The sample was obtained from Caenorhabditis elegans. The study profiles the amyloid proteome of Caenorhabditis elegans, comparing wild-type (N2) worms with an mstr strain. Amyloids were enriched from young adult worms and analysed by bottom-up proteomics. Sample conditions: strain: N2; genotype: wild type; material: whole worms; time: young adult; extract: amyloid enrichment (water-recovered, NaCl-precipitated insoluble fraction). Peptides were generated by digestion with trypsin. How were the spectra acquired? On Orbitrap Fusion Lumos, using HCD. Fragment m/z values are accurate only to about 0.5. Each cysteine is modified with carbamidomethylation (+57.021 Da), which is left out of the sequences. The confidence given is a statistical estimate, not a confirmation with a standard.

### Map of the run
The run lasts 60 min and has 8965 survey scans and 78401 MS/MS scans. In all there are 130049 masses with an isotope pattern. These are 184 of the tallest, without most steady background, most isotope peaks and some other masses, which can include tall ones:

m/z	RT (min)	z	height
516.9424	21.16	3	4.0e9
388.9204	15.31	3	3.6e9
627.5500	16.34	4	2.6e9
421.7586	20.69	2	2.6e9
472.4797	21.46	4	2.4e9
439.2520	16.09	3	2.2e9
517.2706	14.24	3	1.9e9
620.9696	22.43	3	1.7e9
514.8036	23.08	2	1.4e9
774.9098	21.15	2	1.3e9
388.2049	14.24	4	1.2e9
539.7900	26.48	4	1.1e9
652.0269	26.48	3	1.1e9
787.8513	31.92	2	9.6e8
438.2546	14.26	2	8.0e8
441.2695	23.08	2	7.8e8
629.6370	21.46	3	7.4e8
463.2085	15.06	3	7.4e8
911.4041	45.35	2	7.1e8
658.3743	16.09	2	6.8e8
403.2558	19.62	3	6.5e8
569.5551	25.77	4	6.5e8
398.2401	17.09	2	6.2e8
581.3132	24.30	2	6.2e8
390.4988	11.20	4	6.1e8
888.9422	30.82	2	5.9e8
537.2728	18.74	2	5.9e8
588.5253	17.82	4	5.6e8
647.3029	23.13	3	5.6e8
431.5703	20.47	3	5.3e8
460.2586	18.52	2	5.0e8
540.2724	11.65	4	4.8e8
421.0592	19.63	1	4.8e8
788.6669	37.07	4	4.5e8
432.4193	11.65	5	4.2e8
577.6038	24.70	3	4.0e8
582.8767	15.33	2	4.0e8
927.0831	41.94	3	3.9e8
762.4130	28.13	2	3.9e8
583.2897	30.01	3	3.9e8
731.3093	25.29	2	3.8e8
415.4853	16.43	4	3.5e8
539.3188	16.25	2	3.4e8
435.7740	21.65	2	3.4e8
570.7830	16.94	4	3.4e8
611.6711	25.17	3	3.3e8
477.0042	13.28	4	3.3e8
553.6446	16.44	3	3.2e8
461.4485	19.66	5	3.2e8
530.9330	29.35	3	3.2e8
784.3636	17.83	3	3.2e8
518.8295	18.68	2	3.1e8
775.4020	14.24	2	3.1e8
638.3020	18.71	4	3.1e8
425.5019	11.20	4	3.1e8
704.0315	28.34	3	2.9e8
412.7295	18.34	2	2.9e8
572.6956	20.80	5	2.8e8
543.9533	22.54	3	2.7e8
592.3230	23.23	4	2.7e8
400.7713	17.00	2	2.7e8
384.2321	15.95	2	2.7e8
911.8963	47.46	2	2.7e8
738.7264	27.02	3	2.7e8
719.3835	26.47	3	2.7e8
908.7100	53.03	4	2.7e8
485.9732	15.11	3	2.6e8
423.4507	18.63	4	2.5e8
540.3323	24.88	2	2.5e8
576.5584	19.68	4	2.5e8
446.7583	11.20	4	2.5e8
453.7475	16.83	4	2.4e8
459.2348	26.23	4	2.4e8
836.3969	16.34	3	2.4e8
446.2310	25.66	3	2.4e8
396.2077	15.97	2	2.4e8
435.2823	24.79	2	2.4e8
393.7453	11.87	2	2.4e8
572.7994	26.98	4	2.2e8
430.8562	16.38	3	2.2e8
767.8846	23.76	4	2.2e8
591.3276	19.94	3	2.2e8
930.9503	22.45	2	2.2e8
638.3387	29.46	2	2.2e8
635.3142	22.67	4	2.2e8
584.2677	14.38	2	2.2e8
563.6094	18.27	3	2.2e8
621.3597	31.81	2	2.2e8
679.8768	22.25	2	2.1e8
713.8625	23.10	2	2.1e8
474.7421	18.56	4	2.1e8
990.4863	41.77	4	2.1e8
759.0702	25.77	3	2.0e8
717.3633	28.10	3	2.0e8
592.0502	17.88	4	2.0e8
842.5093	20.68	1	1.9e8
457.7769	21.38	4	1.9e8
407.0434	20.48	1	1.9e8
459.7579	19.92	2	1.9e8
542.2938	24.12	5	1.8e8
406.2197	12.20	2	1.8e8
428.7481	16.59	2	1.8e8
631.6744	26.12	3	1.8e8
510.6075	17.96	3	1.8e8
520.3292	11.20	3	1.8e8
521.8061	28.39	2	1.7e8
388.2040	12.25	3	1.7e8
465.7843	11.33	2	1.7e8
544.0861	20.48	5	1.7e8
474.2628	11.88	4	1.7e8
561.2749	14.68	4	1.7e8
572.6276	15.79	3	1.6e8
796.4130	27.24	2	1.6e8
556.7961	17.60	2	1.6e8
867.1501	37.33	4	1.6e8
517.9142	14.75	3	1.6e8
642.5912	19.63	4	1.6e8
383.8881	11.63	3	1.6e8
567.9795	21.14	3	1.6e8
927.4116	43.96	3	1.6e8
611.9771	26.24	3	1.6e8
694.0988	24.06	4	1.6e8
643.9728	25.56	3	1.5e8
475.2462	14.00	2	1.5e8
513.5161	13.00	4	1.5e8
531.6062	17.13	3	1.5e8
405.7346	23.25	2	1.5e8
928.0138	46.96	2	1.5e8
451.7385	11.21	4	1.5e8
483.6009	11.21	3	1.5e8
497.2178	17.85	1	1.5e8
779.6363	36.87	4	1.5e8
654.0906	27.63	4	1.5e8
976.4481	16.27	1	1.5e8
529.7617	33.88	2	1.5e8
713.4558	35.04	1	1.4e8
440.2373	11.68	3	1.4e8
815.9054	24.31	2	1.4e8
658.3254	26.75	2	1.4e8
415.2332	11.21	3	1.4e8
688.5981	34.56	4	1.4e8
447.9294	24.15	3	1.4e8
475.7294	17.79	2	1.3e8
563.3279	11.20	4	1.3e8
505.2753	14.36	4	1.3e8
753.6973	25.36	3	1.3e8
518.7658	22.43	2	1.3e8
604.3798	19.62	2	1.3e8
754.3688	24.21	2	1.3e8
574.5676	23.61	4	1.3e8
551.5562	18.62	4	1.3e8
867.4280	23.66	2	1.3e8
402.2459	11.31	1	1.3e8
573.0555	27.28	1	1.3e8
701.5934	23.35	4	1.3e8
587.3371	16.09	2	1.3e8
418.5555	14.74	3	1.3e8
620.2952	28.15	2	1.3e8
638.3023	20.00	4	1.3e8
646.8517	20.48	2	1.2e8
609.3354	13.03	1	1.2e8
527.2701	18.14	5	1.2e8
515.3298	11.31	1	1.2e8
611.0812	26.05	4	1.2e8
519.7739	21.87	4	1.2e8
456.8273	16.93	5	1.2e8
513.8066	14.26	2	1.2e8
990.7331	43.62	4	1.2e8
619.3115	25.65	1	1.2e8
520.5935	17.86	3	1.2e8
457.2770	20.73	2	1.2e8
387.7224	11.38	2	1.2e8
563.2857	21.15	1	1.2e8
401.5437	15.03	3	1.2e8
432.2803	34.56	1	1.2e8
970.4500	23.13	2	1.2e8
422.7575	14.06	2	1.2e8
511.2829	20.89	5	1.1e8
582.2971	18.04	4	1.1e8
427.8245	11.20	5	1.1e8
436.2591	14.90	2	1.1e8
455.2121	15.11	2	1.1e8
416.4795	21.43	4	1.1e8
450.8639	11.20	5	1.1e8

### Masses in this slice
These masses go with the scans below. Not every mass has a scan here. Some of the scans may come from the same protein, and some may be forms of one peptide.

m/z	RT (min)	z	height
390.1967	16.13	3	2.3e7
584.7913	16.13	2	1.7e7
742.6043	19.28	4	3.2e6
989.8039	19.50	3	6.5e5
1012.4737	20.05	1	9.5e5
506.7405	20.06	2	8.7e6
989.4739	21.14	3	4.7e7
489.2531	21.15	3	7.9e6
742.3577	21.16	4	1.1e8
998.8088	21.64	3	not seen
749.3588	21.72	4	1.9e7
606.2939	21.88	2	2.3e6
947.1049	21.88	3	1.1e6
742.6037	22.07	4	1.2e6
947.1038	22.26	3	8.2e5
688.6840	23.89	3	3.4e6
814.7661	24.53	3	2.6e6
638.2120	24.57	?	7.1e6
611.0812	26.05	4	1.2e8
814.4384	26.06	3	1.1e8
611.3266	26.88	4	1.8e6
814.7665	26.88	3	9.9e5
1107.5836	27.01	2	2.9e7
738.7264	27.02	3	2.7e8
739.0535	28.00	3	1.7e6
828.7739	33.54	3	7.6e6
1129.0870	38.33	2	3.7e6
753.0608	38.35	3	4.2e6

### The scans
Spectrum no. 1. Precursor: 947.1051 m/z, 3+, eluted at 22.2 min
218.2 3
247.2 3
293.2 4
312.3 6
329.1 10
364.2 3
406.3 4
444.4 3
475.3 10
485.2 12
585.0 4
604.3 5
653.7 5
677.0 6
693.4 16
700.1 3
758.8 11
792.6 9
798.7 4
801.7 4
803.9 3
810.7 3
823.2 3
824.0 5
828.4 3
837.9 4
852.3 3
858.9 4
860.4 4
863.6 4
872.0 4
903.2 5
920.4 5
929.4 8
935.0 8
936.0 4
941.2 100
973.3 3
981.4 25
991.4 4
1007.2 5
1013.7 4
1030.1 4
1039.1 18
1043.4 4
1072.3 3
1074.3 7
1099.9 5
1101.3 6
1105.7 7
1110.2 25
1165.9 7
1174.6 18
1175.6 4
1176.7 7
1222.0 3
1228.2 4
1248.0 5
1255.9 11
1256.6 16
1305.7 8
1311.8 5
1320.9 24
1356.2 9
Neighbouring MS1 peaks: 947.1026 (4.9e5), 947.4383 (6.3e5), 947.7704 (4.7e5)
Fragment annotation: [(941.2, "parent-H2O^3"), (981.4, "y19^2"), (1110.2, "y22^2"), (1320.9, "y25^2"), (1174.6, "y23^2"), (1039.1, "y20^2"), (693.4, "y7"), (758.8, "b14-H2O^2"), (1255.9, "y24^2"), (329.1, "b3"), (475.3, "b9^2 or b4-NH3"), (1356.2, "y26^2"), (792.6, "y8"), (1305.7, "y13"), (1176.7, "y12"), (604.3, "b5-NH3"), (860.4, "b8-H2O"), (406.3, "y4"), (810.7, "y16^2"), (218.2, "y2")]
Rank 1: QAEYEAADARDQAN(deam)EANAQVSSLTSAK (confidence 0.80); or QAEYEAADARDQ(deam)ANEANAQVSSLTSAK (confidence 0.15)
The doubt is over which residue is modified.
From: Myosin-4 (unc-54, P02566)

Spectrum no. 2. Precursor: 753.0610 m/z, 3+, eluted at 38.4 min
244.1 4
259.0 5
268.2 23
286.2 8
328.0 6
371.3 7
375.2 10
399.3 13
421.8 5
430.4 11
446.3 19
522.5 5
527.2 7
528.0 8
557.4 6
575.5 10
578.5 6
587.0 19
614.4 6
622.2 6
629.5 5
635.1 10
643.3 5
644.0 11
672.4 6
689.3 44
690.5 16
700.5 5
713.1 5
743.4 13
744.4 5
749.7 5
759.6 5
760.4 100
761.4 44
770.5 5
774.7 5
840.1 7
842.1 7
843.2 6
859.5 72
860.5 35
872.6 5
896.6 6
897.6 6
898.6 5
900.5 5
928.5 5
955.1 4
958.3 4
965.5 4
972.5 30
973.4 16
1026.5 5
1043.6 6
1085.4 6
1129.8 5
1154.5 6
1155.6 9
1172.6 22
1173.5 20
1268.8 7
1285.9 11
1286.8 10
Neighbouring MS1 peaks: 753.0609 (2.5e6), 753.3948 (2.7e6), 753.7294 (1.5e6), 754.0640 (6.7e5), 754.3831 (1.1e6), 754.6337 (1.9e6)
Fragment annotation: [(760.4, "y7"), (859.5, "y8"), (689.3, "y6"), (761.4, "y7 M+1"), (860.5, "y8 M+1"), (972.5, "y9"), (268.2, "b3-H2O"), (1172.6, "b10"), (1173.5, "b10 M+1"), (446.3, "y4"), (587.0, "b10^2"), (973.4, "y9 M+1"), (690.5, "y6 M+1"), (743.4, "b7"), (399.3, "b4"), (430.4, "y8^2"), (375.2, "y3"), (575.5, "y5"), (1155.6, "b10-NH3"), (371.3, "a4"), (527.2, "b5"), (842.1, "b15^2"), (614.4, "b6"), (896.6, "b8-H2O"), (1043.6, "b9"), (744.4, "b7 M+1"), (522.5, "b9^2")]
Rank 1: ATLLQSEK(carb)EELLVANEAAER (confidence 0.90)
From: Myosin-4 (unc-54, P02566)

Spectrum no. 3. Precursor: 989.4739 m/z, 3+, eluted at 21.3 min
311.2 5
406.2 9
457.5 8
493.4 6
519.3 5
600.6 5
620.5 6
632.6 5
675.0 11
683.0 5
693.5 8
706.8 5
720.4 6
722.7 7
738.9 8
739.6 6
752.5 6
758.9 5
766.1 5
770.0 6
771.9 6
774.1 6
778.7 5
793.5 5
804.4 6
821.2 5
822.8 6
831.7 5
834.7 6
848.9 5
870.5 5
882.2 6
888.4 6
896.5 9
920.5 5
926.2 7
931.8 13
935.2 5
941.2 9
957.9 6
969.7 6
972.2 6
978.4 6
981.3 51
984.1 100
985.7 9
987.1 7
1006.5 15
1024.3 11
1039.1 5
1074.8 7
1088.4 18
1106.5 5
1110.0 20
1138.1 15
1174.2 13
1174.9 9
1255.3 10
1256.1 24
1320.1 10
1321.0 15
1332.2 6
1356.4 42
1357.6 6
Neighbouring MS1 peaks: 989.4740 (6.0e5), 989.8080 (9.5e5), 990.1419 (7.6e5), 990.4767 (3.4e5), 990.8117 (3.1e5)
Fragment annotation: [(981.3, "y19^2"), (1256.1, "y24^2"), (1110.0, "y22^2"), (1088.4, "b20^2"), (1006.5, "b9"), (931.8, "b17^2"), (1174.2, "y23^2"), (1024.3, "b19^2"), (675.0, "b12^2"), (1320.1, "y25^2"), (406.2, "y4"), (693.5, "y7"), (457.5, "b4"), (738.9, "b13^2"), (620.5, "b5"), (920.5, "y9"), (519.3, "y5")]
Rank 1: KQAEYEAADARDQANEANAQVSSLTSAK (confidence 0.99)
From: Myosin-4 (unc-54, P02566)

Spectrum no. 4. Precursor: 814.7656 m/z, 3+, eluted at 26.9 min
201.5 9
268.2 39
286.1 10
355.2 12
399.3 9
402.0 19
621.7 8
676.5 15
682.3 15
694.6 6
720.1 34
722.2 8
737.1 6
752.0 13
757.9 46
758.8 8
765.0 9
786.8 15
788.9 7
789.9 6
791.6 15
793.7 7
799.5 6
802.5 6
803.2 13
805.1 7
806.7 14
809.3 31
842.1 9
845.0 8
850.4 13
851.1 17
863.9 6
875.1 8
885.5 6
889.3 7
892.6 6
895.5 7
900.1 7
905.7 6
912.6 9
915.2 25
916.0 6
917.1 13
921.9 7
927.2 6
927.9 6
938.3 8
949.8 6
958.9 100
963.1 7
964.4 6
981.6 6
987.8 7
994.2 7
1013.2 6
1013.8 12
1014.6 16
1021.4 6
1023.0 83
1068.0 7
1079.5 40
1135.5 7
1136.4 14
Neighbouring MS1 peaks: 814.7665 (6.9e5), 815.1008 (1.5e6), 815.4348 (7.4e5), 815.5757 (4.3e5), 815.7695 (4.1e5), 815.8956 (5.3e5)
Fragment annotation: [(958.9, "y17^2"), (1023.0, "y18^2"), (1079.5, "y19^2"), (915.2, "y16^2"), (402.0, "y3"), (786.8, "y14^2"), (917.1, "y8"), (850.4, "y15^2"), (286.1, "b3"), (201.5, "y3^2"), (621.7, "b11^2"), (1135.5, "y20^2"), (885.5, "b16^2")]
Rank 1: ATLLQSEKEELLVAN(deam)EAAERAR (confidence 0.85)
From: Myosin-4 (unc-54, P02566)

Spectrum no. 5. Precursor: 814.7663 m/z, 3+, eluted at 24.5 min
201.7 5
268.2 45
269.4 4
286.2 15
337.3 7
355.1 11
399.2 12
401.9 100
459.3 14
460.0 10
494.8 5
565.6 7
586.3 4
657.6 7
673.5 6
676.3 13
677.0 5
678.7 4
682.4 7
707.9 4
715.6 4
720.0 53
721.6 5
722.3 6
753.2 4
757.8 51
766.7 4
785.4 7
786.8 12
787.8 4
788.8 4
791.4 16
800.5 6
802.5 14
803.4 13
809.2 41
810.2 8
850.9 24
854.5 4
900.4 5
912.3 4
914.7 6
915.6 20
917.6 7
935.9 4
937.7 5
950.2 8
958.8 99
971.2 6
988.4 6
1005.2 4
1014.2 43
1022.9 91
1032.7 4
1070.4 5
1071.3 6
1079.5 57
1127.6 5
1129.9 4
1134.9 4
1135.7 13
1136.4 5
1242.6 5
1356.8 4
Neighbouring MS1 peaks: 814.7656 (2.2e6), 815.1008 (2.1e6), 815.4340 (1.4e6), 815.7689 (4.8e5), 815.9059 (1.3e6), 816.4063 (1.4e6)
The same precursor as scan 4, but 2 min earlier. The peaks in common include that scan's y3^2, y8, y14^2, y15^2, y17^2, y18^2, y19^2 and y20^2.
Fragment annotation: [(401.9, "y7^2 or y3"), (958.8, "y17^2"), (1022.9, "y18^2"), (1079.5, "y19^2"), (720.0, "y19^3"), (757.8, "y20^3"), (268.2, "b3-H2O"), (809.2, "parent-H2O^3"), (850.9, "y15^2"), (791.4, "y21^3"), (286.2, "b3"), (459.3, "y8^2"), (802.5, "y7"), (1135.7, "y20^2"), (676.3, "y18-H2O^3 or y18-NH3^3"), (786.8, "y14^2"), (399.2, "b4"), (657.6, "y12^2"), (917.6, "y8"), (337.3, "y6^2"), (673.5, "y6"), (988.4, "y9"), (900.4, "y8-NH3"), (201.7, "y3^2"), (1242.6, "b11"), (494.8, "y9^2")]
Rank 1: ATLLQSEKEELLVAN(deam)EAAERAR (confidence 0.98)
From: Myosin-4 (unc-54, P02566)

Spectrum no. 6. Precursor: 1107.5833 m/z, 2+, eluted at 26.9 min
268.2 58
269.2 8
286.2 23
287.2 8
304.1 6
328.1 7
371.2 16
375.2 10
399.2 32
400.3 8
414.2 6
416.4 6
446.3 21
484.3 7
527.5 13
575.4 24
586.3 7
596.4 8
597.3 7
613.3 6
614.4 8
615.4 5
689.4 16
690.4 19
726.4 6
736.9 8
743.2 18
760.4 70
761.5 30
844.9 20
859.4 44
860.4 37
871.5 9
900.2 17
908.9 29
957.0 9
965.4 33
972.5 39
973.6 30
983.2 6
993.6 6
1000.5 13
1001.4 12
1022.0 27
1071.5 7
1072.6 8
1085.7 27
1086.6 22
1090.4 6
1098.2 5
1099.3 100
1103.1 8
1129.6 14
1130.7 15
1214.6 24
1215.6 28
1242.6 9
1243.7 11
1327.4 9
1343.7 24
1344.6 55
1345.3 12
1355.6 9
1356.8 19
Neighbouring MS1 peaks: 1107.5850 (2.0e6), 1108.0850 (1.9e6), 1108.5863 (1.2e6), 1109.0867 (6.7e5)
Against scan 2, the neutral mass is about 43.01 Da lighter. Recurring here: that scan's b6, y3, y4, y5, y6, y7, y8 and y9. Moved by the same mass: scan 2's b9 to 1000.5, b10 to 1129.6.
Fragment annotation: [(760.4, "y7"), (268.2, "b3-H2O"), (859.4, "y8"), (972.5, "y9"), (965.4, "y17^2"), (399.2, "b4"), (761.5, "y7 M+1"), (973.6, "y9 M+1"), (1085.7, "y10"), (1214.6, "y11"), (575.4, "y5"), (1343.7, "y12"), (286.2, "b3"), (1086.6, "y10 M+1"), (446.3, "y4"), (743.2, "b7 or y7-NH3"), (689.4, "y6"), (371.2, "a4"), (1129.6, "b10"), (1000.5, "b9"), (527.5, "b5"), (375.2, "y3"), (1242.6, "b11"), (1355.6, "b12"), (871.5, "b8"), (596.4, "b6-H2O"), (400.3, "b4 M+1"), (614.4, "b6"), (586.3, "a6"), (726.4, "b7-NH3"), (304.1, "y2")]
Rank 1: ATLLQSEKEELLVANEAAER (confidence 0.99)
From: Myosin-4 (unc-54, P02566)

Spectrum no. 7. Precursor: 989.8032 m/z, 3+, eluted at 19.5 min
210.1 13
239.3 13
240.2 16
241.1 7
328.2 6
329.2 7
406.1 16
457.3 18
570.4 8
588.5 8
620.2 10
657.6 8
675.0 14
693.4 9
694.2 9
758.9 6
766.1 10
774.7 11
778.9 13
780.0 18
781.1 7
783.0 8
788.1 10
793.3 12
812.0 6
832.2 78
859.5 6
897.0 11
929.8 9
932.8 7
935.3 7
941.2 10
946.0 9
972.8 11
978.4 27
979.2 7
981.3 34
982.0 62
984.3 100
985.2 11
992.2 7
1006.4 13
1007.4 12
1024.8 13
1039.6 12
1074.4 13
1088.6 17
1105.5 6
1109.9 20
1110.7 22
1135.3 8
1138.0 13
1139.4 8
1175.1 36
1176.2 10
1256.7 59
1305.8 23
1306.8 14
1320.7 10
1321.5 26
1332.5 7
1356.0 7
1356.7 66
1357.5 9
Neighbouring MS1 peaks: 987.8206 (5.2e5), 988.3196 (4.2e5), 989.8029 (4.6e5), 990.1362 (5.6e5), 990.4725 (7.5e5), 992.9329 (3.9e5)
Against scan 3, the neutral mass is about 0.99 Da heavier. Recurring here: that scan's b5, b9, b12^2, b19^2, y4, y7, y19^2 and y22^2.
Fragment annotation: [(832.2, "b15^2"), (981.3, "y19^2"), (978.4, "a9"), (1305.8, "y13"), (1109.9, "y22^2"), (457.3, "b4"), (1088.6, "b20^2 or y11-NH3"), (240.2, "b2-NH3"), (406.1, "y4"), (1306.8, "y13 M+1"), (675.0, "b12^2"), (1006.4, "b9"), (239.3, "b2-H2O"), (1024.8, "b19^2"), (1138.0, "b21^2"), (1074.4, "y21^2"), (774.7, "b14^2"), (620.2, "b5"), (788.1, "b22^3"), (1320.7, "y25^2"), (941.2, "b27^3 or y27-H2O^3"), (946.0, "y18^2"), (693.4, "y7"), (1356.0, "y26^2"), (1332.5, "b25^2"), (328.2, "b3"), (1105.5, "y11")]
Rank 1: KQAEYEAADARDQAN(deam)EANAQVSSLTSAK (confidence 0.80); or KQAEYEAADARDQ(deam)ANEANAQVSSLTSAK (confidence 0.15)
The doubt is over which residue is modified.
From: Myosin-4 (unc-54, P02566)

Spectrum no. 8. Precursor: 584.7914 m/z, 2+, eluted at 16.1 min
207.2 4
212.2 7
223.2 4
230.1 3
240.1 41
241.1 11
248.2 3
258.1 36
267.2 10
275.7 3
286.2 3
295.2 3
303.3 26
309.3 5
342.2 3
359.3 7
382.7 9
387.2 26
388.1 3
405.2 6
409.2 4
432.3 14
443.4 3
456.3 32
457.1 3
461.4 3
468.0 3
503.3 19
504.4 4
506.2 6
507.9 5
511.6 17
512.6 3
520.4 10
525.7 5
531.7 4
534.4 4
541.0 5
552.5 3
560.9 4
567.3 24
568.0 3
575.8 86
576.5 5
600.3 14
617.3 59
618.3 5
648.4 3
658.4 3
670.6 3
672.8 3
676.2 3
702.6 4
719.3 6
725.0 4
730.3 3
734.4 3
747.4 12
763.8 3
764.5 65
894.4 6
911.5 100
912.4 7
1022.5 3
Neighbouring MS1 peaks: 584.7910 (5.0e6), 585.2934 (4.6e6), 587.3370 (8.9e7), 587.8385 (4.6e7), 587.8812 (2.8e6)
Fragment annotation: [(911.5, "y7"), (575.8, "parent-H2O^2"), (764.5, "y6"), (617.3, "y5"), (240.1, "b2-H2O"), (258.1, "b2"), (456.3, "y7^2"), (303.3, "y2"), (387.2, "b3-H2O"), (503.3, "y4"), (600.3, "y5-NH3"), (432.3, "y3"), (747.4, "y6-NH3"), (520.4, "y8^2"), (382.7, "y6^2"), (912.4, "y7 M+1"), (894.4, "y7-NH3"), (719.3, "b6-H2O"), (405.2, "b3"), (618.3, "y5 M+1"), (534.4, "b4-H2O"), (504.4, "y4 M+1"), (230.1, "a2"), (1022.5, "y8-NH3"), (648.4, "b5-H2O"), (286.2, "y2-NH3")]
Rank 1: EQFFNAEKR (confidence 0.99)
From: Myosin-4 (unc-54, P02566)

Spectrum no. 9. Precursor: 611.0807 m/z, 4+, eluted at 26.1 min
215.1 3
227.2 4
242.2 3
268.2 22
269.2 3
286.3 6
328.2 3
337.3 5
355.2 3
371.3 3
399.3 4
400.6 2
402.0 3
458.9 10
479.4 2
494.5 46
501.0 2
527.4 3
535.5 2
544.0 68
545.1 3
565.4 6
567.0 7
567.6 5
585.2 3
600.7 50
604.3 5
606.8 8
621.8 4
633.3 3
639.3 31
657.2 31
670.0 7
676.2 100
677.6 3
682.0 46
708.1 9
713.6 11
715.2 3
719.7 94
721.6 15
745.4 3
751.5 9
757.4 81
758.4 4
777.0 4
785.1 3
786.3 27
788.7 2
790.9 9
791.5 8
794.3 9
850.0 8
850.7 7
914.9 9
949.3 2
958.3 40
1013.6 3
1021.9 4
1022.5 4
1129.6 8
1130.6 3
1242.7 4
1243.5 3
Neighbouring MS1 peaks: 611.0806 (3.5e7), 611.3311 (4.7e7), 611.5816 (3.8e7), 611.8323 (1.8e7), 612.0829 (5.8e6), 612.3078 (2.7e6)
Against scan 4, the neutral mass is about 0.98 Da lighter. Shared peaks include scan 4's b3, b11^2, y15^2 and y16^2.
Fragment annotation: [(719.7, "y19^3"), (757.4, "y20^3"), (544.0, "y10^2"), (600.7, "y11^2"), (494.5, "y9^2"), (682.0, "y18^3"), (958.3, "y17^2"), (657.2, "y12^2"), (639.3, "y17^3"), (786.3, "y14^2"), (268.2, "b3-H2O"), (721.6, "y13^2"), (458.9, "y8^2"), (790.9, "y21^3"), (914.9, "y16^2"), (606.8, "parent-H2O^4"), (1129.6, "b10"), (850.0, "y15^2"), (286.3, "b3"), (565.4, "b10^2"), (337.3, "y6^2"), (1242.7, "b11"), (621.8, "b11^2"), (399.3, "b4"), (1130.6, "b10 M+1"), (527.4, "b5")]
Rank 1: ATLLQSEKEELLVANEAAERAR (confidence 0.99)
From: Myosin-4 (unc-54, P02566)

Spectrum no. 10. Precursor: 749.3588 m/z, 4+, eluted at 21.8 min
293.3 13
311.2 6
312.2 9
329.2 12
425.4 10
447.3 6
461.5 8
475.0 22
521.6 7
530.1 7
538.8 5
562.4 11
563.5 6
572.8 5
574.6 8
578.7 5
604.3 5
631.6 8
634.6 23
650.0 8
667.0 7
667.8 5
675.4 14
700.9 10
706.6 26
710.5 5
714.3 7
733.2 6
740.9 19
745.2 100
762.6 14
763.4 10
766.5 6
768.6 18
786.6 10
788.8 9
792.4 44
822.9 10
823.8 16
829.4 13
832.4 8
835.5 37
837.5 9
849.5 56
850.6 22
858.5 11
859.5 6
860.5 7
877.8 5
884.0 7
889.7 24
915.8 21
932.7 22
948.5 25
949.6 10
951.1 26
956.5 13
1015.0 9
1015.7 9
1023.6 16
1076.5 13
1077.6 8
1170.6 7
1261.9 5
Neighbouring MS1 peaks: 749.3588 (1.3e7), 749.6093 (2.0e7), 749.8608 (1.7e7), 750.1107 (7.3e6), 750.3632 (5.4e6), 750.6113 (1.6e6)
Fragment annotation: [(745.2, "parent-H2O^4"), (849.5, "y8"), (792.4, "y23^3"), (835.5, "y24^3"), (951.1, "b18-H2O^2"), (706.6, "y20^3"), (948.5, "y9"), (889.7, "y25^3"), (850.6, "y8 M+1"), (932.7, "y26^3"), (768.6, "y22^3"), (823.8, "y16^2 or b15-NH3^2"), (1023.6, "y19^2"), (675.4, "y6"), (1076.5, "y10"), (329.2, "b3"), (562.4, "y5"), (858.5, "b16-H2O^2"), (949.6, "y9 M+1"), (425.4, "y8^2"), (822.9, "b15-H2O^2"), (312.2, "b3-NH3"), (788.8, "y15^2"), (631.6, "y12^2"), (1077.6, "y10 M+1"), (574.6, "y11^2"), (667.0, "y13^2"), (538.8, "y10^2"), (710.5, "b13^2")]
Rank 1: QAEYEAADARDQANEANAQVSSLTSAKR (confidence 0.99)
From: Myosin-4 (unc-54, P02566)

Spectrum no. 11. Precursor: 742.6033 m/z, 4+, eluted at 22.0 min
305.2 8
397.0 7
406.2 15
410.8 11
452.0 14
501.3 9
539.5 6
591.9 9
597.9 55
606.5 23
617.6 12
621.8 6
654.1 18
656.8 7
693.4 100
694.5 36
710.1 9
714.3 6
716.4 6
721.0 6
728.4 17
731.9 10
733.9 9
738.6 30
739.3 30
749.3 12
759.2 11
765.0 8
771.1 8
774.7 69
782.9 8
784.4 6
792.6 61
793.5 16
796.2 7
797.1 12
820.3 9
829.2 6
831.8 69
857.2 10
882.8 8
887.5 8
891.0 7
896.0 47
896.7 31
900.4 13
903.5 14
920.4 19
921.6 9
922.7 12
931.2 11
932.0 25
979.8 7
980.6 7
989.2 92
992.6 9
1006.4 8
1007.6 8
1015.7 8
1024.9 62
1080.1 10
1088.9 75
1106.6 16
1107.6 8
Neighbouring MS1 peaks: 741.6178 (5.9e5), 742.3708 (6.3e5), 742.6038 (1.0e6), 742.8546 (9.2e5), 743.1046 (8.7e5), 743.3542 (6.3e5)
Fragment annotation: [(693.4, "y7"), (989.2, "b18^2"), (1088.9, "b20^2"), (831.8, "b15^2"), (774.7, "b14^2"), (1024.9, "b19^2"), (792.6, "y8"), (597.9, "b16^3"), (694.5, "y7 M+1"), (896.7, "b16^2"), (932.0, "b17^2"), (606.5, "y6"), (920.4, "y9"), (793.5, "y8 M+1"), (406.2, "y4"), (903.5, "y9-NH3"), (749.3, "b6"), (617.6, "b11^2"), (759.2, "b21^3"), (410.8, "b7^2"), (820.3, "b7"), (921.6, "y9 M+1"), (501.3, "y5-H2O"), (305.2, "y3"), (1015.7, "b19-H2O^2"), (887.5, "b16-H2O^2"), (1006.4, "b9"), (397.0, "y8^2"), (621.8, "b17^3"), (539.5, "b10^2")]
Rank 1: KQAEYEAADARDQAN(deam)EANAQVSSLTSAK (confidence 0.25); or KQAEYEAADARDQ(deam)ANEANAQVSSLTSAK (confidence 0.25); or KQAEYEAADARDQANEAN(deam)AQVSSLTSAK (confidence 0.20); or KQAEYEAADAR(cit)DQANEANAQVSSLTSAK (confidence 0.10)
The doubt is over which residue is modified.
From: Myosin-4 (unc-54, P02566)

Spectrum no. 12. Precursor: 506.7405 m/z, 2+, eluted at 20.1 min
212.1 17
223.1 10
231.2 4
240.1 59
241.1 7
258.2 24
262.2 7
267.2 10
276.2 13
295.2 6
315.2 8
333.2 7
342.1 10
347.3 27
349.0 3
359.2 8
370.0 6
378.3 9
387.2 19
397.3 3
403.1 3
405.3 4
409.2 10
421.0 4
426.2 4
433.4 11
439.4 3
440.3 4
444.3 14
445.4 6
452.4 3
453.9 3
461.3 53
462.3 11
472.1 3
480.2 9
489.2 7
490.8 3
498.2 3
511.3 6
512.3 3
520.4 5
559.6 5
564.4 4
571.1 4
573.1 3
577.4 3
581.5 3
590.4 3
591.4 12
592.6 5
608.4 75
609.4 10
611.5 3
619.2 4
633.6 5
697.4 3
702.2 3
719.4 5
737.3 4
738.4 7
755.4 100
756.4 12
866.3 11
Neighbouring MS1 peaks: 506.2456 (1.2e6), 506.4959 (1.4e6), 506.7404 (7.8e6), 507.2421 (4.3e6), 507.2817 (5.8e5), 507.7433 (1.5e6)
Relative to scan 8, the neutral mass is about 156.10 Da lighter. The peaks in common include scan 8's b2 and b3. Moved by the same mass: that scan's y3 to 276.2 (y2 here), y4 to 347.3 (y3 here), y5 to 461.3 (y4 here), y6 to 608.4 (y5 here), y7 to 755.4 (y6 here).
Fragment annotation: [(755.4, "y6"), (608.4, "y5"), (240.1, "b2-H2O"), (461.3, "y4"), (347.3, "y3"), (258.2, "b2"), (387.2, "b3-H2O"), (444.3, "y4-NH3"), (276.2, "y2"), (756.4, "y6 M+1"), (866.3, "b7"), (462.3, "y4 M+1"), (433.4, "y7-H2O^2"), (609.4, "y5 M+1"), (378.3, "y6^2"), (738.4, "y6-NH3"), (719.4, "b6-H2O"), (405.3, "b3")]
Rank 1: EQFFNAEK (confidence 0.99)
From: Myosin-4 (unc-54, P02566)

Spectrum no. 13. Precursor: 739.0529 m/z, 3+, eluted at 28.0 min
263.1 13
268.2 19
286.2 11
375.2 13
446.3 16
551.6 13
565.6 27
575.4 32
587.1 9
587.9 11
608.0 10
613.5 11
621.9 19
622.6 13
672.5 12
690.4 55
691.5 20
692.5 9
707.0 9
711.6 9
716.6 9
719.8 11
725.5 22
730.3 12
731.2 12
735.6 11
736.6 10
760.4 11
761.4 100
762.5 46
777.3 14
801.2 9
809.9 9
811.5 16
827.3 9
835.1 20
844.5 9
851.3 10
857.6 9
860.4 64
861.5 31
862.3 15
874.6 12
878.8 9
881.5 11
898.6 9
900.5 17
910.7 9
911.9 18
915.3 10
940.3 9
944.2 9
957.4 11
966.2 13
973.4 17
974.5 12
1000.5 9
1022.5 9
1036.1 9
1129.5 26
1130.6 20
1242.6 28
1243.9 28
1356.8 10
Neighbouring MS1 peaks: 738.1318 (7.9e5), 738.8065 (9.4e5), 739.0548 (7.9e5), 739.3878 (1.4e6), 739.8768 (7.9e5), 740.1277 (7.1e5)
Compared with scan 6, the neutral mass is about 0.98 Da heavier. Recurring here: that scan's b3, b9, b10, b11, y3, y4 and y5.
Fragment annotation: [(761.4, "y7"), (860.4, "y8"), (690.4, "y6"), (762.5, "y7 M+1"), (575.4, "y5"), (861.5, "y8 M+1"), (1242.6, "b11"), (565.6, "b10^2"), (1129.5, "b10"), (1130.6, "b10 M+1"), (691.5, "y6 M+1"), (268.2, "b3-H2O"), (621.9, "b11^2"), (973.4, "y9"), (446.3, "y4"), (375.2, "y3"), (974.5, "y9 M+1"), (286.2, "b3"), (1022.5, "y18^2"), (1000.5, "b9")]
Rank 1: ATLLQSEKEELLVAN(deam)EAAER (confidence 0.99)
From: Myosin-4 (unc-54, P02566)

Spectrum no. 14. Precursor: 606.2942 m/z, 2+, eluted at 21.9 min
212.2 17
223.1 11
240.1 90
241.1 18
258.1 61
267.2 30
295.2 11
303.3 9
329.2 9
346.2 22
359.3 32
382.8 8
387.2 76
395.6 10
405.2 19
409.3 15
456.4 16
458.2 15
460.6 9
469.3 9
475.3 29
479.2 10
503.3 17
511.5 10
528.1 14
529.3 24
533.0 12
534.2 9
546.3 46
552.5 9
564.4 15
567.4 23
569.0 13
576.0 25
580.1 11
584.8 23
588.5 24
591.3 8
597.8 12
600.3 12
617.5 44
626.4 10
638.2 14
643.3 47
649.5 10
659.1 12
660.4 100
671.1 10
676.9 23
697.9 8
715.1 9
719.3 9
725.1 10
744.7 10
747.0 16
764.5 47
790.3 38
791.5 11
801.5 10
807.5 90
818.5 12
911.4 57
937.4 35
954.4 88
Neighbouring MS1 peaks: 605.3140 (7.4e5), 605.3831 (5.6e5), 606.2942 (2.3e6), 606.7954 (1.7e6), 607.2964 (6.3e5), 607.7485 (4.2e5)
Relative to scan 8, this peptide measures about 43.01 Da heavier. Shared peaks include scan 8's b2 and b3. Shifted by that mass: scan 8's y2 to 346.2, y3 to 475.3, y4 to 546.3, y5 to 660.4, y6 to 807.5.
Fragment annotation: [(660.4, "y5"), (807.5, "y6"), (240.1, "b2-H2O"), (954.4, "y7"), (387.2, "b3-H2O"), (258.1, "b2"), (546.3, "y4"), (475.3, "y3"), (529.3, "y4-NH3"), (346.2, "y2"), (405.2, "b3"), (458.2, "y3-NH3"), (329.2, "y2-NH3"), (719.3, "b6-H2O")]
Rank 1: EQFFNAEK(carb)R (confidence 0.90)
From: Myosin-4 (unc-54, P02566)

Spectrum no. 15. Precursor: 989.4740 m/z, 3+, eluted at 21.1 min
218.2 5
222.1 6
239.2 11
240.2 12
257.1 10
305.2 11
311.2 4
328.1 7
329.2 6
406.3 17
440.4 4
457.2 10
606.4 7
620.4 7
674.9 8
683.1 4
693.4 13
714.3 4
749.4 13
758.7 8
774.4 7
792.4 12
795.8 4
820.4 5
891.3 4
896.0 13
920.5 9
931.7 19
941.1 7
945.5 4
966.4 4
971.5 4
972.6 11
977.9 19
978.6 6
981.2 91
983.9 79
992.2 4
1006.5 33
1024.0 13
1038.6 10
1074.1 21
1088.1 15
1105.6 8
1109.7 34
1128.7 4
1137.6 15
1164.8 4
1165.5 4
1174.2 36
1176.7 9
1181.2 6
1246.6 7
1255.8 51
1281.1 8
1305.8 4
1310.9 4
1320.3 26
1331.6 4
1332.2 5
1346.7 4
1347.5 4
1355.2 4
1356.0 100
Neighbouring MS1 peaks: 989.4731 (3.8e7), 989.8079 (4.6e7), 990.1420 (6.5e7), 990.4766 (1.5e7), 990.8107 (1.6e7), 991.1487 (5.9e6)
Same precursor as scan 3 and at about the same time. Recurring here: scan 3's y4, y7, y9, y19^2, y22^2, y23^2, y24^2 and y25^2.
Fragment annotation: [(1356.0, "y26^2"), (981.2, "y19^2"), (983.9, "parent-H2O^3"), (1255.8, "y24^2"), (1174.2, "y23^2"), (1109.7, "y22^2"), (1006.5, "b9"), (1320.3, "y25^2"), (1074.1, "y21^2"), (931.7, "b17^2"), (406.3, "y4"), (1088.1, "b20^2"), (1137.6, "b21^2"), (1024.0, "b19^2"), (896.0, "b16^2"), (693.4, "y7"), (749.4, "b6"), (240.2, "b2-NH3"), (792.4, "y8"), (239.2, "b2-H2O"), (305.2, "y3"), (257.1, "b2"), (1038.6, "y20^2"), (457.2, "b4"), (920.5, "y9"), (1176.7, "y12"), (1105.6, "y11"), (1281.1, "b24^2"), (674.9, "b12^2"), (328.1, "b3"), (620.4, "b5"), (606.4, "y6"), (1181.2, "b22^2"), (820.4, "b7"), (218.2, "y2"), (1346.7, "y26-H2O^2"), (1128.7, "b21-H2O^2"), (1305.8, "y13"), (945.5, "y18^2"), (891.3, "b8")]
Rank 1: KQAEYEAADARDQANEANAQVSSLTSAK (confidence 0.99)
From: Myosin-4 (unc-54, P02566)

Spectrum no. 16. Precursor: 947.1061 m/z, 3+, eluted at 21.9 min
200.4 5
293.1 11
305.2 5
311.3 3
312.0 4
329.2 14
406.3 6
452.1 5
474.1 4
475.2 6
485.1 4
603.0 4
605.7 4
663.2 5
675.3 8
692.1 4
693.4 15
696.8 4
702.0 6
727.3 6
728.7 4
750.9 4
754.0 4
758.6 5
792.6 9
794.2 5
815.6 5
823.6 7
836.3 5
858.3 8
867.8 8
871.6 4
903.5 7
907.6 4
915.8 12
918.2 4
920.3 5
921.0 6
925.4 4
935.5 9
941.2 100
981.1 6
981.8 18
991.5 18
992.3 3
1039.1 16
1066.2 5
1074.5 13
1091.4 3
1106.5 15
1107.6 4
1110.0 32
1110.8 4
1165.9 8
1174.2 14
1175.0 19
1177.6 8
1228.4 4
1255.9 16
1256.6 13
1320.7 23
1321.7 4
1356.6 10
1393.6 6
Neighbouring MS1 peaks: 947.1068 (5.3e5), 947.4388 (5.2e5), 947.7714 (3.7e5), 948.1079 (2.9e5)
Relative to scan 3, this peptide measures about 127.10 Da lighter. Shared peaks include that scan's y4, y7, y9, y22^2 and y24^2.
Fragment annotation: [(941.2, "parent-H2O^3"), (1110.0, "y22^2"), (1320.7, "y25^2"), (1175.0, "y23^2"), (991.5, "y10"), (981.8, "y19^2"), (1255.9, "y24^2"), (1039.1, "y20^2"), (1106.5, "y11"), (693.4, "y7"), (329.2, "b3"), (915.8, "b17-H2O^2"), (1356.6, "y26^2"), (792.6, "y8"), (858.3, "b16-H2O^2"), (1177.6, "y12"), (903.5, "y9-NH3"), (406.3, "y4"), (920.3, "y9"), (305.2, "y3"), (312.0, "b3-NH3"), (1107.6, "y11 M+1"), (692.1, "b6"), (474.1, "b4-H2O"), (992.3, "y10 M+1")]
Rank 1: QAEYEAADARDQANEAN(deam)AQVSSLTSAK (confidence 0.90)
From: Myosin-4 (unc-54, P02566)

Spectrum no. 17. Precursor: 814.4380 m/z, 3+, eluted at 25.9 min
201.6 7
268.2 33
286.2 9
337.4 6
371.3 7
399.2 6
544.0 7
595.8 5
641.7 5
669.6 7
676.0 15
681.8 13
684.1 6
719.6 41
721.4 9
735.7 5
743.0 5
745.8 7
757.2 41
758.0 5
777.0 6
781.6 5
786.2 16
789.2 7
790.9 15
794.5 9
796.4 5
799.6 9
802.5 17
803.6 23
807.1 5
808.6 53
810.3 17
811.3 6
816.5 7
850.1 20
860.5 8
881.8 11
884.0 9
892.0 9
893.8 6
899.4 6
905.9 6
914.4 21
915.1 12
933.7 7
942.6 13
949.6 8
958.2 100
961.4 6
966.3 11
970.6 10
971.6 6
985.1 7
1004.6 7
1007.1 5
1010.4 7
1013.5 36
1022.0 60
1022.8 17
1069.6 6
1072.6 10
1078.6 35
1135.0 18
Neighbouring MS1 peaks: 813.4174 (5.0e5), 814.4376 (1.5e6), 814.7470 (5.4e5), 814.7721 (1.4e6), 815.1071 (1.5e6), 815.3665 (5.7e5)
Same neutral mass as scan 9, in a different charge state and at about the same time. The peaks in common include scan 9's y10^2, y13^2, y14^2, y15^2, y17^2, y18^3, y20^3 and y21^3.
Fragment annotation: [(958.2, "y17^2"), (1022.0, "y18^2"), (808.6, "parent-H2O^3"), (757.2, "y20^3"), (1078.6, "y19^2"), (268.2, "b3-H2O"), (914.4, "y16^2"), (850.1, "y15^2"), (1135.0, "y20^2"), (802.5, "y7"), (786.2, "y14^2"), (790.9, "y21^3"), (681.8, "y18^3"), (970.6, "y9-NH3"), (286.2, "b3"), (721.4, "y13^2"), (371.3, "a4"), (544.0, "y10^2"), (399.2, "b4"), (899.4, "y8-NH3"), (971.6, "y9-NH3 M+1"), (337.4, "y6^2")]
Rank 1: ATLLQSEKEELLVANEAAERAR (confidence 0.99)
From: Myosin-4 (unc-54, P02566)

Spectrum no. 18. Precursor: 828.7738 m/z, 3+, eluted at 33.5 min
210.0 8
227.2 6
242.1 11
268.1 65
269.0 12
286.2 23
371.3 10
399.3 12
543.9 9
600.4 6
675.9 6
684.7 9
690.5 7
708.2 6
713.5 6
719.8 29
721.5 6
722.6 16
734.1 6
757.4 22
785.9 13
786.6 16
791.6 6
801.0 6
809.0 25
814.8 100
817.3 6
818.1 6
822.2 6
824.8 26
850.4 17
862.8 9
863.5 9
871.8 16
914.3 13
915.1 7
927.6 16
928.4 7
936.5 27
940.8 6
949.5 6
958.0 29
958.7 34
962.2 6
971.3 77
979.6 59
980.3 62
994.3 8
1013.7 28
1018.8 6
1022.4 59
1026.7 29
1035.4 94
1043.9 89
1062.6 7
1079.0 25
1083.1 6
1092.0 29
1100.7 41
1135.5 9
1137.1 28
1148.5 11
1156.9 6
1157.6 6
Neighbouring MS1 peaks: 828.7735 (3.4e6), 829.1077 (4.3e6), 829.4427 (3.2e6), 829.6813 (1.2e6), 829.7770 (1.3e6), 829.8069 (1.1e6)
Fragment annotation: [(1043.9, "y18^2"), (268.1, "b3-H2O"), (979.6, "y17^2"), (936.5, "y16^2"), (286.2, "b3"), (871.8, "y15^2"), (785.9, "y14^2"), (914.3, "b8"), (399.3, "b4"), (371.3, "a4"), (543.9, "y10^2"), (915.1, "b8 M+1"), (1156.9, "y20^2"), (600.4, "y11^2"), (721.5, "y13^2")]
Rank 1: ATLLQSEK(carb)EELLVANEAAERAR (confidence 0.40)
From: Myosin-4 (unc-54, P02566), if the peptide is right

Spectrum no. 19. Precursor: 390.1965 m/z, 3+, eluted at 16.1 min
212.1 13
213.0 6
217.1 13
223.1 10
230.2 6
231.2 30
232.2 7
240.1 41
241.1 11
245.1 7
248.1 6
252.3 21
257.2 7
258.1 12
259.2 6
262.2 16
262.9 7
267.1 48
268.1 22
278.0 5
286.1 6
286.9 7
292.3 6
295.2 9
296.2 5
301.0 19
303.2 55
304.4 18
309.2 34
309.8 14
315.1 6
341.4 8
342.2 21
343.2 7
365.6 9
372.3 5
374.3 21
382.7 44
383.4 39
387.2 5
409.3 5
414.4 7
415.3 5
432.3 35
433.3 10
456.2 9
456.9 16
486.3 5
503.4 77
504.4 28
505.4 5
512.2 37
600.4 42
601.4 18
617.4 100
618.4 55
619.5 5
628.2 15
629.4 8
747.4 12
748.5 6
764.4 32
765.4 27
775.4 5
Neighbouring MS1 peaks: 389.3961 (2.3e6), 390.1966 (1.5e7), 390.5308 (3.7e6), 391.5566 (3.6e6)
The same neutral mass as scan 8, in a different charge state and at about the same time. Recurring here: scan 8's b2, y2, y3, y4, y5, y6, y6^2 and y7^2.
Fragment annotation: [(617.4, "y5"), (503.4, "y4"), (303.2, "y2"), (382.7, "y6^2"), (240.1, "b2-H2O"), (432.3, "y3"), (309.2, "y5^2"), (764.4, "y6"), (504.4, "y4 M+1"), (252.3, "y4^2"), (747.4, "y6-NH3"), (258.1, "b2"), (433.3, "y3 M+1"), (456.2, "y7^2"), (748.5, "y6-NH3 M+1"), (230.2, "a2"), (387.2, "b3-H2O"), (486.3, "y4-NH3")]
Rank 1: EQFFNAEKR (confidence 0.99)
From: Myosin-4 (unc-54, P02566)

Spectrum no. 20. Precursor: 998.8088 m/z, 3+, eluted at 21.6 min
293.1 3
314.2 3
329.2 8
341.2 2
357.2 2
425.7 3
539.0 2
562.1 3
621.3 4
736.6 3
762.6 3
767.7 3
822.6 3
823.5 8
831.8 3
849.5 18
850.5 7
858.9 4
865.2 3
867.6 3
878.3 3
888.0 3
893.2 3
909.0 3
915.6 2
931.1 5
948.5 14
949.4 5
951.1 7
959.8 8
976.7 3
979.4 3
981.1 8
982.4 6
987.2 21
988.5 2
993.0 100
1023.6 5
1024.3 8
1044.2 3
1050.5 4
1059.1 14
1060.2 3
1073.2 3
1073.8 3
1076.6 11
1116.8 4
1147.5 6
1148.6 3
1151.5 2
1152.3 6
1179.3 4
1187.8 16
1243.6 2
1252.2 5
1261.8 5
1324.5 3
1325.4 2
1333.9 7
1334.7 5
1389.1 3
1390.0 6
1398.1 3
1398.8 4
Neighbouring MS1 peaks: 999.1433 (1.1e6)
Same neutral mass as scan 10, at another charge and at about the same time. The peaks in common include scan 10's b3, y8, y9, y10 and y19^2.
Fragment annotation: [(993.0, "parent-H2O^3"), (849.5, "y8"), (1187.8, "y23^2"), (948.5, "y9"), (1059.1, "y20^2"), (1076.6, "y10"), (329.2, "b3"), (959.8, "b18^2"), (1024.3, "b19^2"), (1333.9, "y25^2"), (850.5, "y8 M+1"), (1261.8, "y12"), (1023.6, "y19^2"), (1252.2, "y24^2"), (621.3, "b5"), (1398.1, "y26^2"), (888.0, "y17^2"), (867.6, "b16^2"), (878.3, "b8")]
Rank 1: QAEYEAADARDQANEANAQVSSLTSAKR (confidence 0.99)
From: Myosin-4 (unc-54, P02566)

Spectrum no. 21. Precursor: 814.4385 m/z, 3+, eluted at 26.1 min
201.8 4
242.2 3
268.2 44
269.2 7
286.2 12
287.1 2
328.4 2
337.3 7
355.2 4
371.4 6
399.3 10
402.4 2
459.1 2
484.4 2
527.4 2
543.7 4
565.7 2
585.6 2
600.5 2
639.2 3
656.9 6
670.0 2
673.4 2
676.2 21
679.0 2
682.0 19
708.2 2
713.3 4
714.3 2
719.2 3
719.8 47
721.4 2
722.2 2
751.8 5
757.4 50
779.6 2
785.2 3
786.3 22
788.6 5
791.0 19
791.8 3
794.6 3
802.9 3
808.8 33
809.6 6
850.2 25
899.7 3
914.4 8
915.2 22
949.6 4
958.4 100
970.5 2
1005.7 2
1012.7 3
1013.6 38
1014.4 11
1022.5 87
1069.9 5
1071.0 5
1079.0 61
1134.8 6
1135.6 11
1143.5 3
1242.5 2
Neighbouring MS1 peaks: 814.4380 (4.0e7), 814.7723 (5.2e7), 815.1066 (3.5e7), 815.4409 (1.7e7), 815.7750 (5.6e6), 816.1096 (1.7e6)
The same neutral mass as scan 9, at another charge and at about the same time. Recurring here: that scan's y13^2, y14^2, y15^2, y17^2, y18^3, y19^3, y20^3 and y21^3.
Fragment annotation: [(958.4, "y17^2"), (1022.5, "y18^2"), (1079.0, "y19^2"), (757.4, "y20^3"), (719.8, "y19^3"), (268.2, "b3-H2O"), (808.8, "parent-H2O^3"), (850.2, "y15^2"), (786.3, "y14^2"), (791.0, "y21^3"), (682.0, "y18^3"), (286.2, "b3"), (399.3, "b4"), (914.4, "y16^2"), (337.3, "y6^2"), (656.9, "y12^2"), (201.8, "y3^2"), (721.4, "y13^2"), (970.5, "y9-NH3"), (600.5, "y11^2"), (1242.5, "b11"), (527.4, "b5"), (402.4, "y3"), (673.4, "y6")]
Rank 1: ATLLQSEKEELLVANEAAERAR (confidence 0.99)
From: Myosin-4 (unc-54, P02566)

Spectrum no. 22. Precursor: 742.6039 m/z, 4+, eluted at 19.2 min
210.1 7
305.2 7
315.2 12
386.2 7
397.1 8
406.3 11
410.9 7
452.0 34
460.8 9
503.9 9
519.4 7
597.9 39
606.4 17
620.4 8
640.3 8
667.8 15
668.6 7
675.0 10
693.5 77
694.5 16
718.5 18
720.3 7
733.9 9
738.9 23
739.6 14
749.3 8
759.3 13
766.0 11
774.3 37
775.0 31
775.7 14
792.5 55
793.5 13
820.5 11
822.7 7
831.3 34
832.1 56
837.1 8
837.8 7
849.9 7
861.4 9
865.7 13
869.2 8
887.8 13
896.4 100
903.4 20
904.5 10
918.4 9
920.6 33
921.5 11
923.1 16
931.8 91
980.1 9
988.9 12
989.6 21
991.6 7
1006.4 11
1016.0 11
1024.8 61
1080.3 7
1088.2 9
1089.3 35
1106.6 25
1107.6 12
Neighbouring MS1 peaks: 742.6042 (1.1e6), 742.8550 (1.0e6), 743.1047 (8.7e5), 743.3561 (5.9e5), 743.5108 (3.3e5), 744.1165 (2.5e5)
Against scan 15, the neutral mass is about 0.99 Da heavier. Recurring here: that scan's b16^2, b17^2, y3, y4, y6, y7, y8 and y9.
Fragment annotation: [(896.4, "b16^2"), (931.8, "b17^2"), (693.5, "y7"), (1024.8, "b19^2"), (832.1, "b15^2"), (792.5, "y8"), (774.3, "b14^2"), (920.6, "y9"), (738.9, "b13^2"), (903.4, "y9-NH3"), (606.4, "y6"), (694.5, "y7 M+1"), (923.1, "b17-H2O^2"), (793.5, "y8 M+1"), (759.3, "b21^3"), (988.9, "b18^2"), (820.5, "b7"), (921.5, "y9 M+1"), (1006.4, "b9"), (406.3, "y4"), (675.0, "b12^2"), (904.5, "y9-NH3 M+1"), (503.9, "b9^2"), (980.1, "b18-H2O^2"), (460.8, "y9^2"), (749.3, "b6"), (620.4, "b5"), (305.2, "y3"), (519.4, "y5"), (410.9, "b7^2"), (991.6, "y10"), (837.8, "y24^3")]
Rank 1: KQAEYEAADARDQAN(deam)EANAQVSSLTSAK (confidence 0.70); or KQAEYEAADARDQ(deam)ANEANAQVSSLTSAK (confidence 0.10); or KQAEYEAADARDQANEAN(deam)AQVSSLTSAK (confidence 0.10)
The doubt is over which residue is modified.
From: Myosin-4 (unc-54, P02566)

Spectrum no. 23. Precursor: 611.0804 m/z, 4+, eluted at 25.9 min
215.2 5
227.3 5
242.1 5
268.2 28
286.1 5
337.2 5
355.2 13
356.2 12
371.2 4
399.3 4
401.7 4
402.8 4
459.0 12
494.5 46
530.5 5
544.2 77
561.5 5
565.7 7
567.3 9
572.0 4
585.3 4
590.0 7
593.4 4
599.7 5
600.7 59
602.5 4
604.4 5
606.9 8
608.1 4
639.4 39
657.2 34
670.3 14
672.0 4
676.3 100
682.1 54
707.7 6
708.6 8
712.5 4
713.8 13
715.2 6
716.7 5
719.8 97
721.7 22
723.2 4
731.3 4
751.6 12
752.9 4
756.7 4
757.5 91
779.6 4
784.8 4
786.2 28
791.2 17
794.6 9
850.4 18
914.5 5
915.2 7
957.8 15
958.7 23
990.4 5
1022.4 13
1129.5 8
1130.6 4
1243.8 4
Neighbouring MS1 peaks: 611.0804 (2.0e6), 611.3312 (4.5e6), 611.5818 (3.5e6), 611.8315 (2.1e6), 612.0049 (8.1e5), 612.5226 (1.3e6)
The same neutral mass as scan 17, in a different charge state and at about the same time. The peaks in common include scan 17's y14^2, y15^2, y16^2, y17^2, y18^2, y18^3, y20^3 and y21^3.
Fragment annotation: [(719.8, "y19^3"), (757.5, "y20^3"), (544.2, "y10^2"), (600.7, "y11^2"), (682.1, "y18^3"), (494.5, "y9^2"), (639.4, "y17^3"), (657.2, "y12^2"), (786.2, "y14^2"), (268.2, "b3-H2O"), (721.7, "y13^2"), (850.4, "y15^2"), (791.2, "y21^3"), (957.8, "y17^2"), (1022.4, "y18^2"), (459.0, "y8^2"), (567.3, "y15^3"), (1129.5, "b10"), (914.5, "y16^2"), (337.2, "y6^2"), (286.1, "b3"), (1130.6, "b10 M+1"), (585.3, "y5-NH3"), (602.5, "y5"), (399.3, "b4"), (401.7, "y7^2")]
Rank 1: ATLLQSEKEELLVANEAAERAR (confidence 0.99)
From: Myosin-4 (unc-54, P02566)

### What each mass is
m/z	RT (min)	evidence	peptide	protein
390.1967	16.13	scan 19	EQFFNAEKR	unc-54
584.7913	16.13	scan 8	EQFFNAEKR	unc-54
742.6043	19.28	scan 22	KQAEYEAADARDQAN(deam)EANAQVSSLTSAK (site uncertain)	unc-54
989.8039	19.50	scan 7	KQAEYEAADARDQAN(deam)EANAQVSSLTSAK (site uncertain)	unc-54
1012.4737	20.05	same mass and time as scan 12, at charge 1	EQFFNAEK	unc-54
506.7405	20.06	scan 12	EQFFNAEK	unc-54
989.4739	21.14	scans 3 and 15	KQAEYEAADARDQANEANAQVSSLTSAK	unc-54
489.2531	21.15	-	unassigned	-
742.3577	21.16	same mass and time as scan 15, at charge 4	KQAEYEAADARDQANEANAQVSSLTSAK	unc-54
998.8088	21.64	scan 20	QAEYEAADARDQANEANAQVSSLTSAKR	unc-54
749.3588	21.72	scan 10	QAEYEAADARDQANEANAQVSSLTSAKR	unc-54
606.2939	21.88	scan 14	EQFFNAEK(carb)R	unc-54
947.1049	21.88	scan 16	QAEYEAADARDQANEAN(deam)AQVSSLTSAK	unc-54
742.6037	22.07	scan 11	KQAEYEAADARDQAN(deam)EANAQVSSLTSAK (site uncertain)	unc-54
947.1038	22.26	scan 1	QAEYEAADARDQAN(deam)EANAQVSSLTSAK (site uncertain)	unc-54
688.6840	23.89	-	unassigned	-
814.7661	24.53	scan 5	ATLLQSEKEELLVAN(deam)EAAERAR	unc-54
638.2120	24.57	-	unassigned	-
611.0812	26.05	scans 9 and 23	ATLLQSEKEELLVANEAAERAR	unc-54
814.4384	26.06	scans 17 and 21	ATLLQSEKEELLVANEAAERAR	unc-54
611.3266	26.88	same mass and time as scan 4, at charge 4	ATLLQSEKEELLVAN(deam)EAAERAR	unc-54
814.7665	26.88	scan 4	ATLLQSEKEELLVAN(deam)EAAERAR	unc-54
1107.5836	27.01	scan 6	ATLLQSEKEELLVANEAAER	unc-54
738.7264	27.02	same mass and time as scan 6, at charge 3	ATLLQSEKEELLVANEAAER	unc-54
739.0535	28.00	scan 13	ATLLQSEKEELLVAN(deam)EAAER	unc-54
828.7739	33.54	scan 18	ATLLQSEK(carb)EELLVANEAAERAR (only a guess)	unc-54, if the peptide is right
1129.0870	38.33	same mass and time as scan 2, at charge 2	ATLLQSEK(carb)EELLVANEAAER	unc-54
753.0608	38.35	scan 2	ATLLQSEK(carb)EELLVANEAAER	unc-54

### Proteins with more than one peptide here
- Scans 1, 2, 3, 4, 5, 6, 7, 8, 9, 10, 11, 12, 13, 14, 15, 16, 17, 19, 20, 21, 22 and 23: 7 peptides of Myosin-4 (unc-54, P02566). These scans cover residues 1678-1737 of its 1963 residues. Scan 18 may belong here too.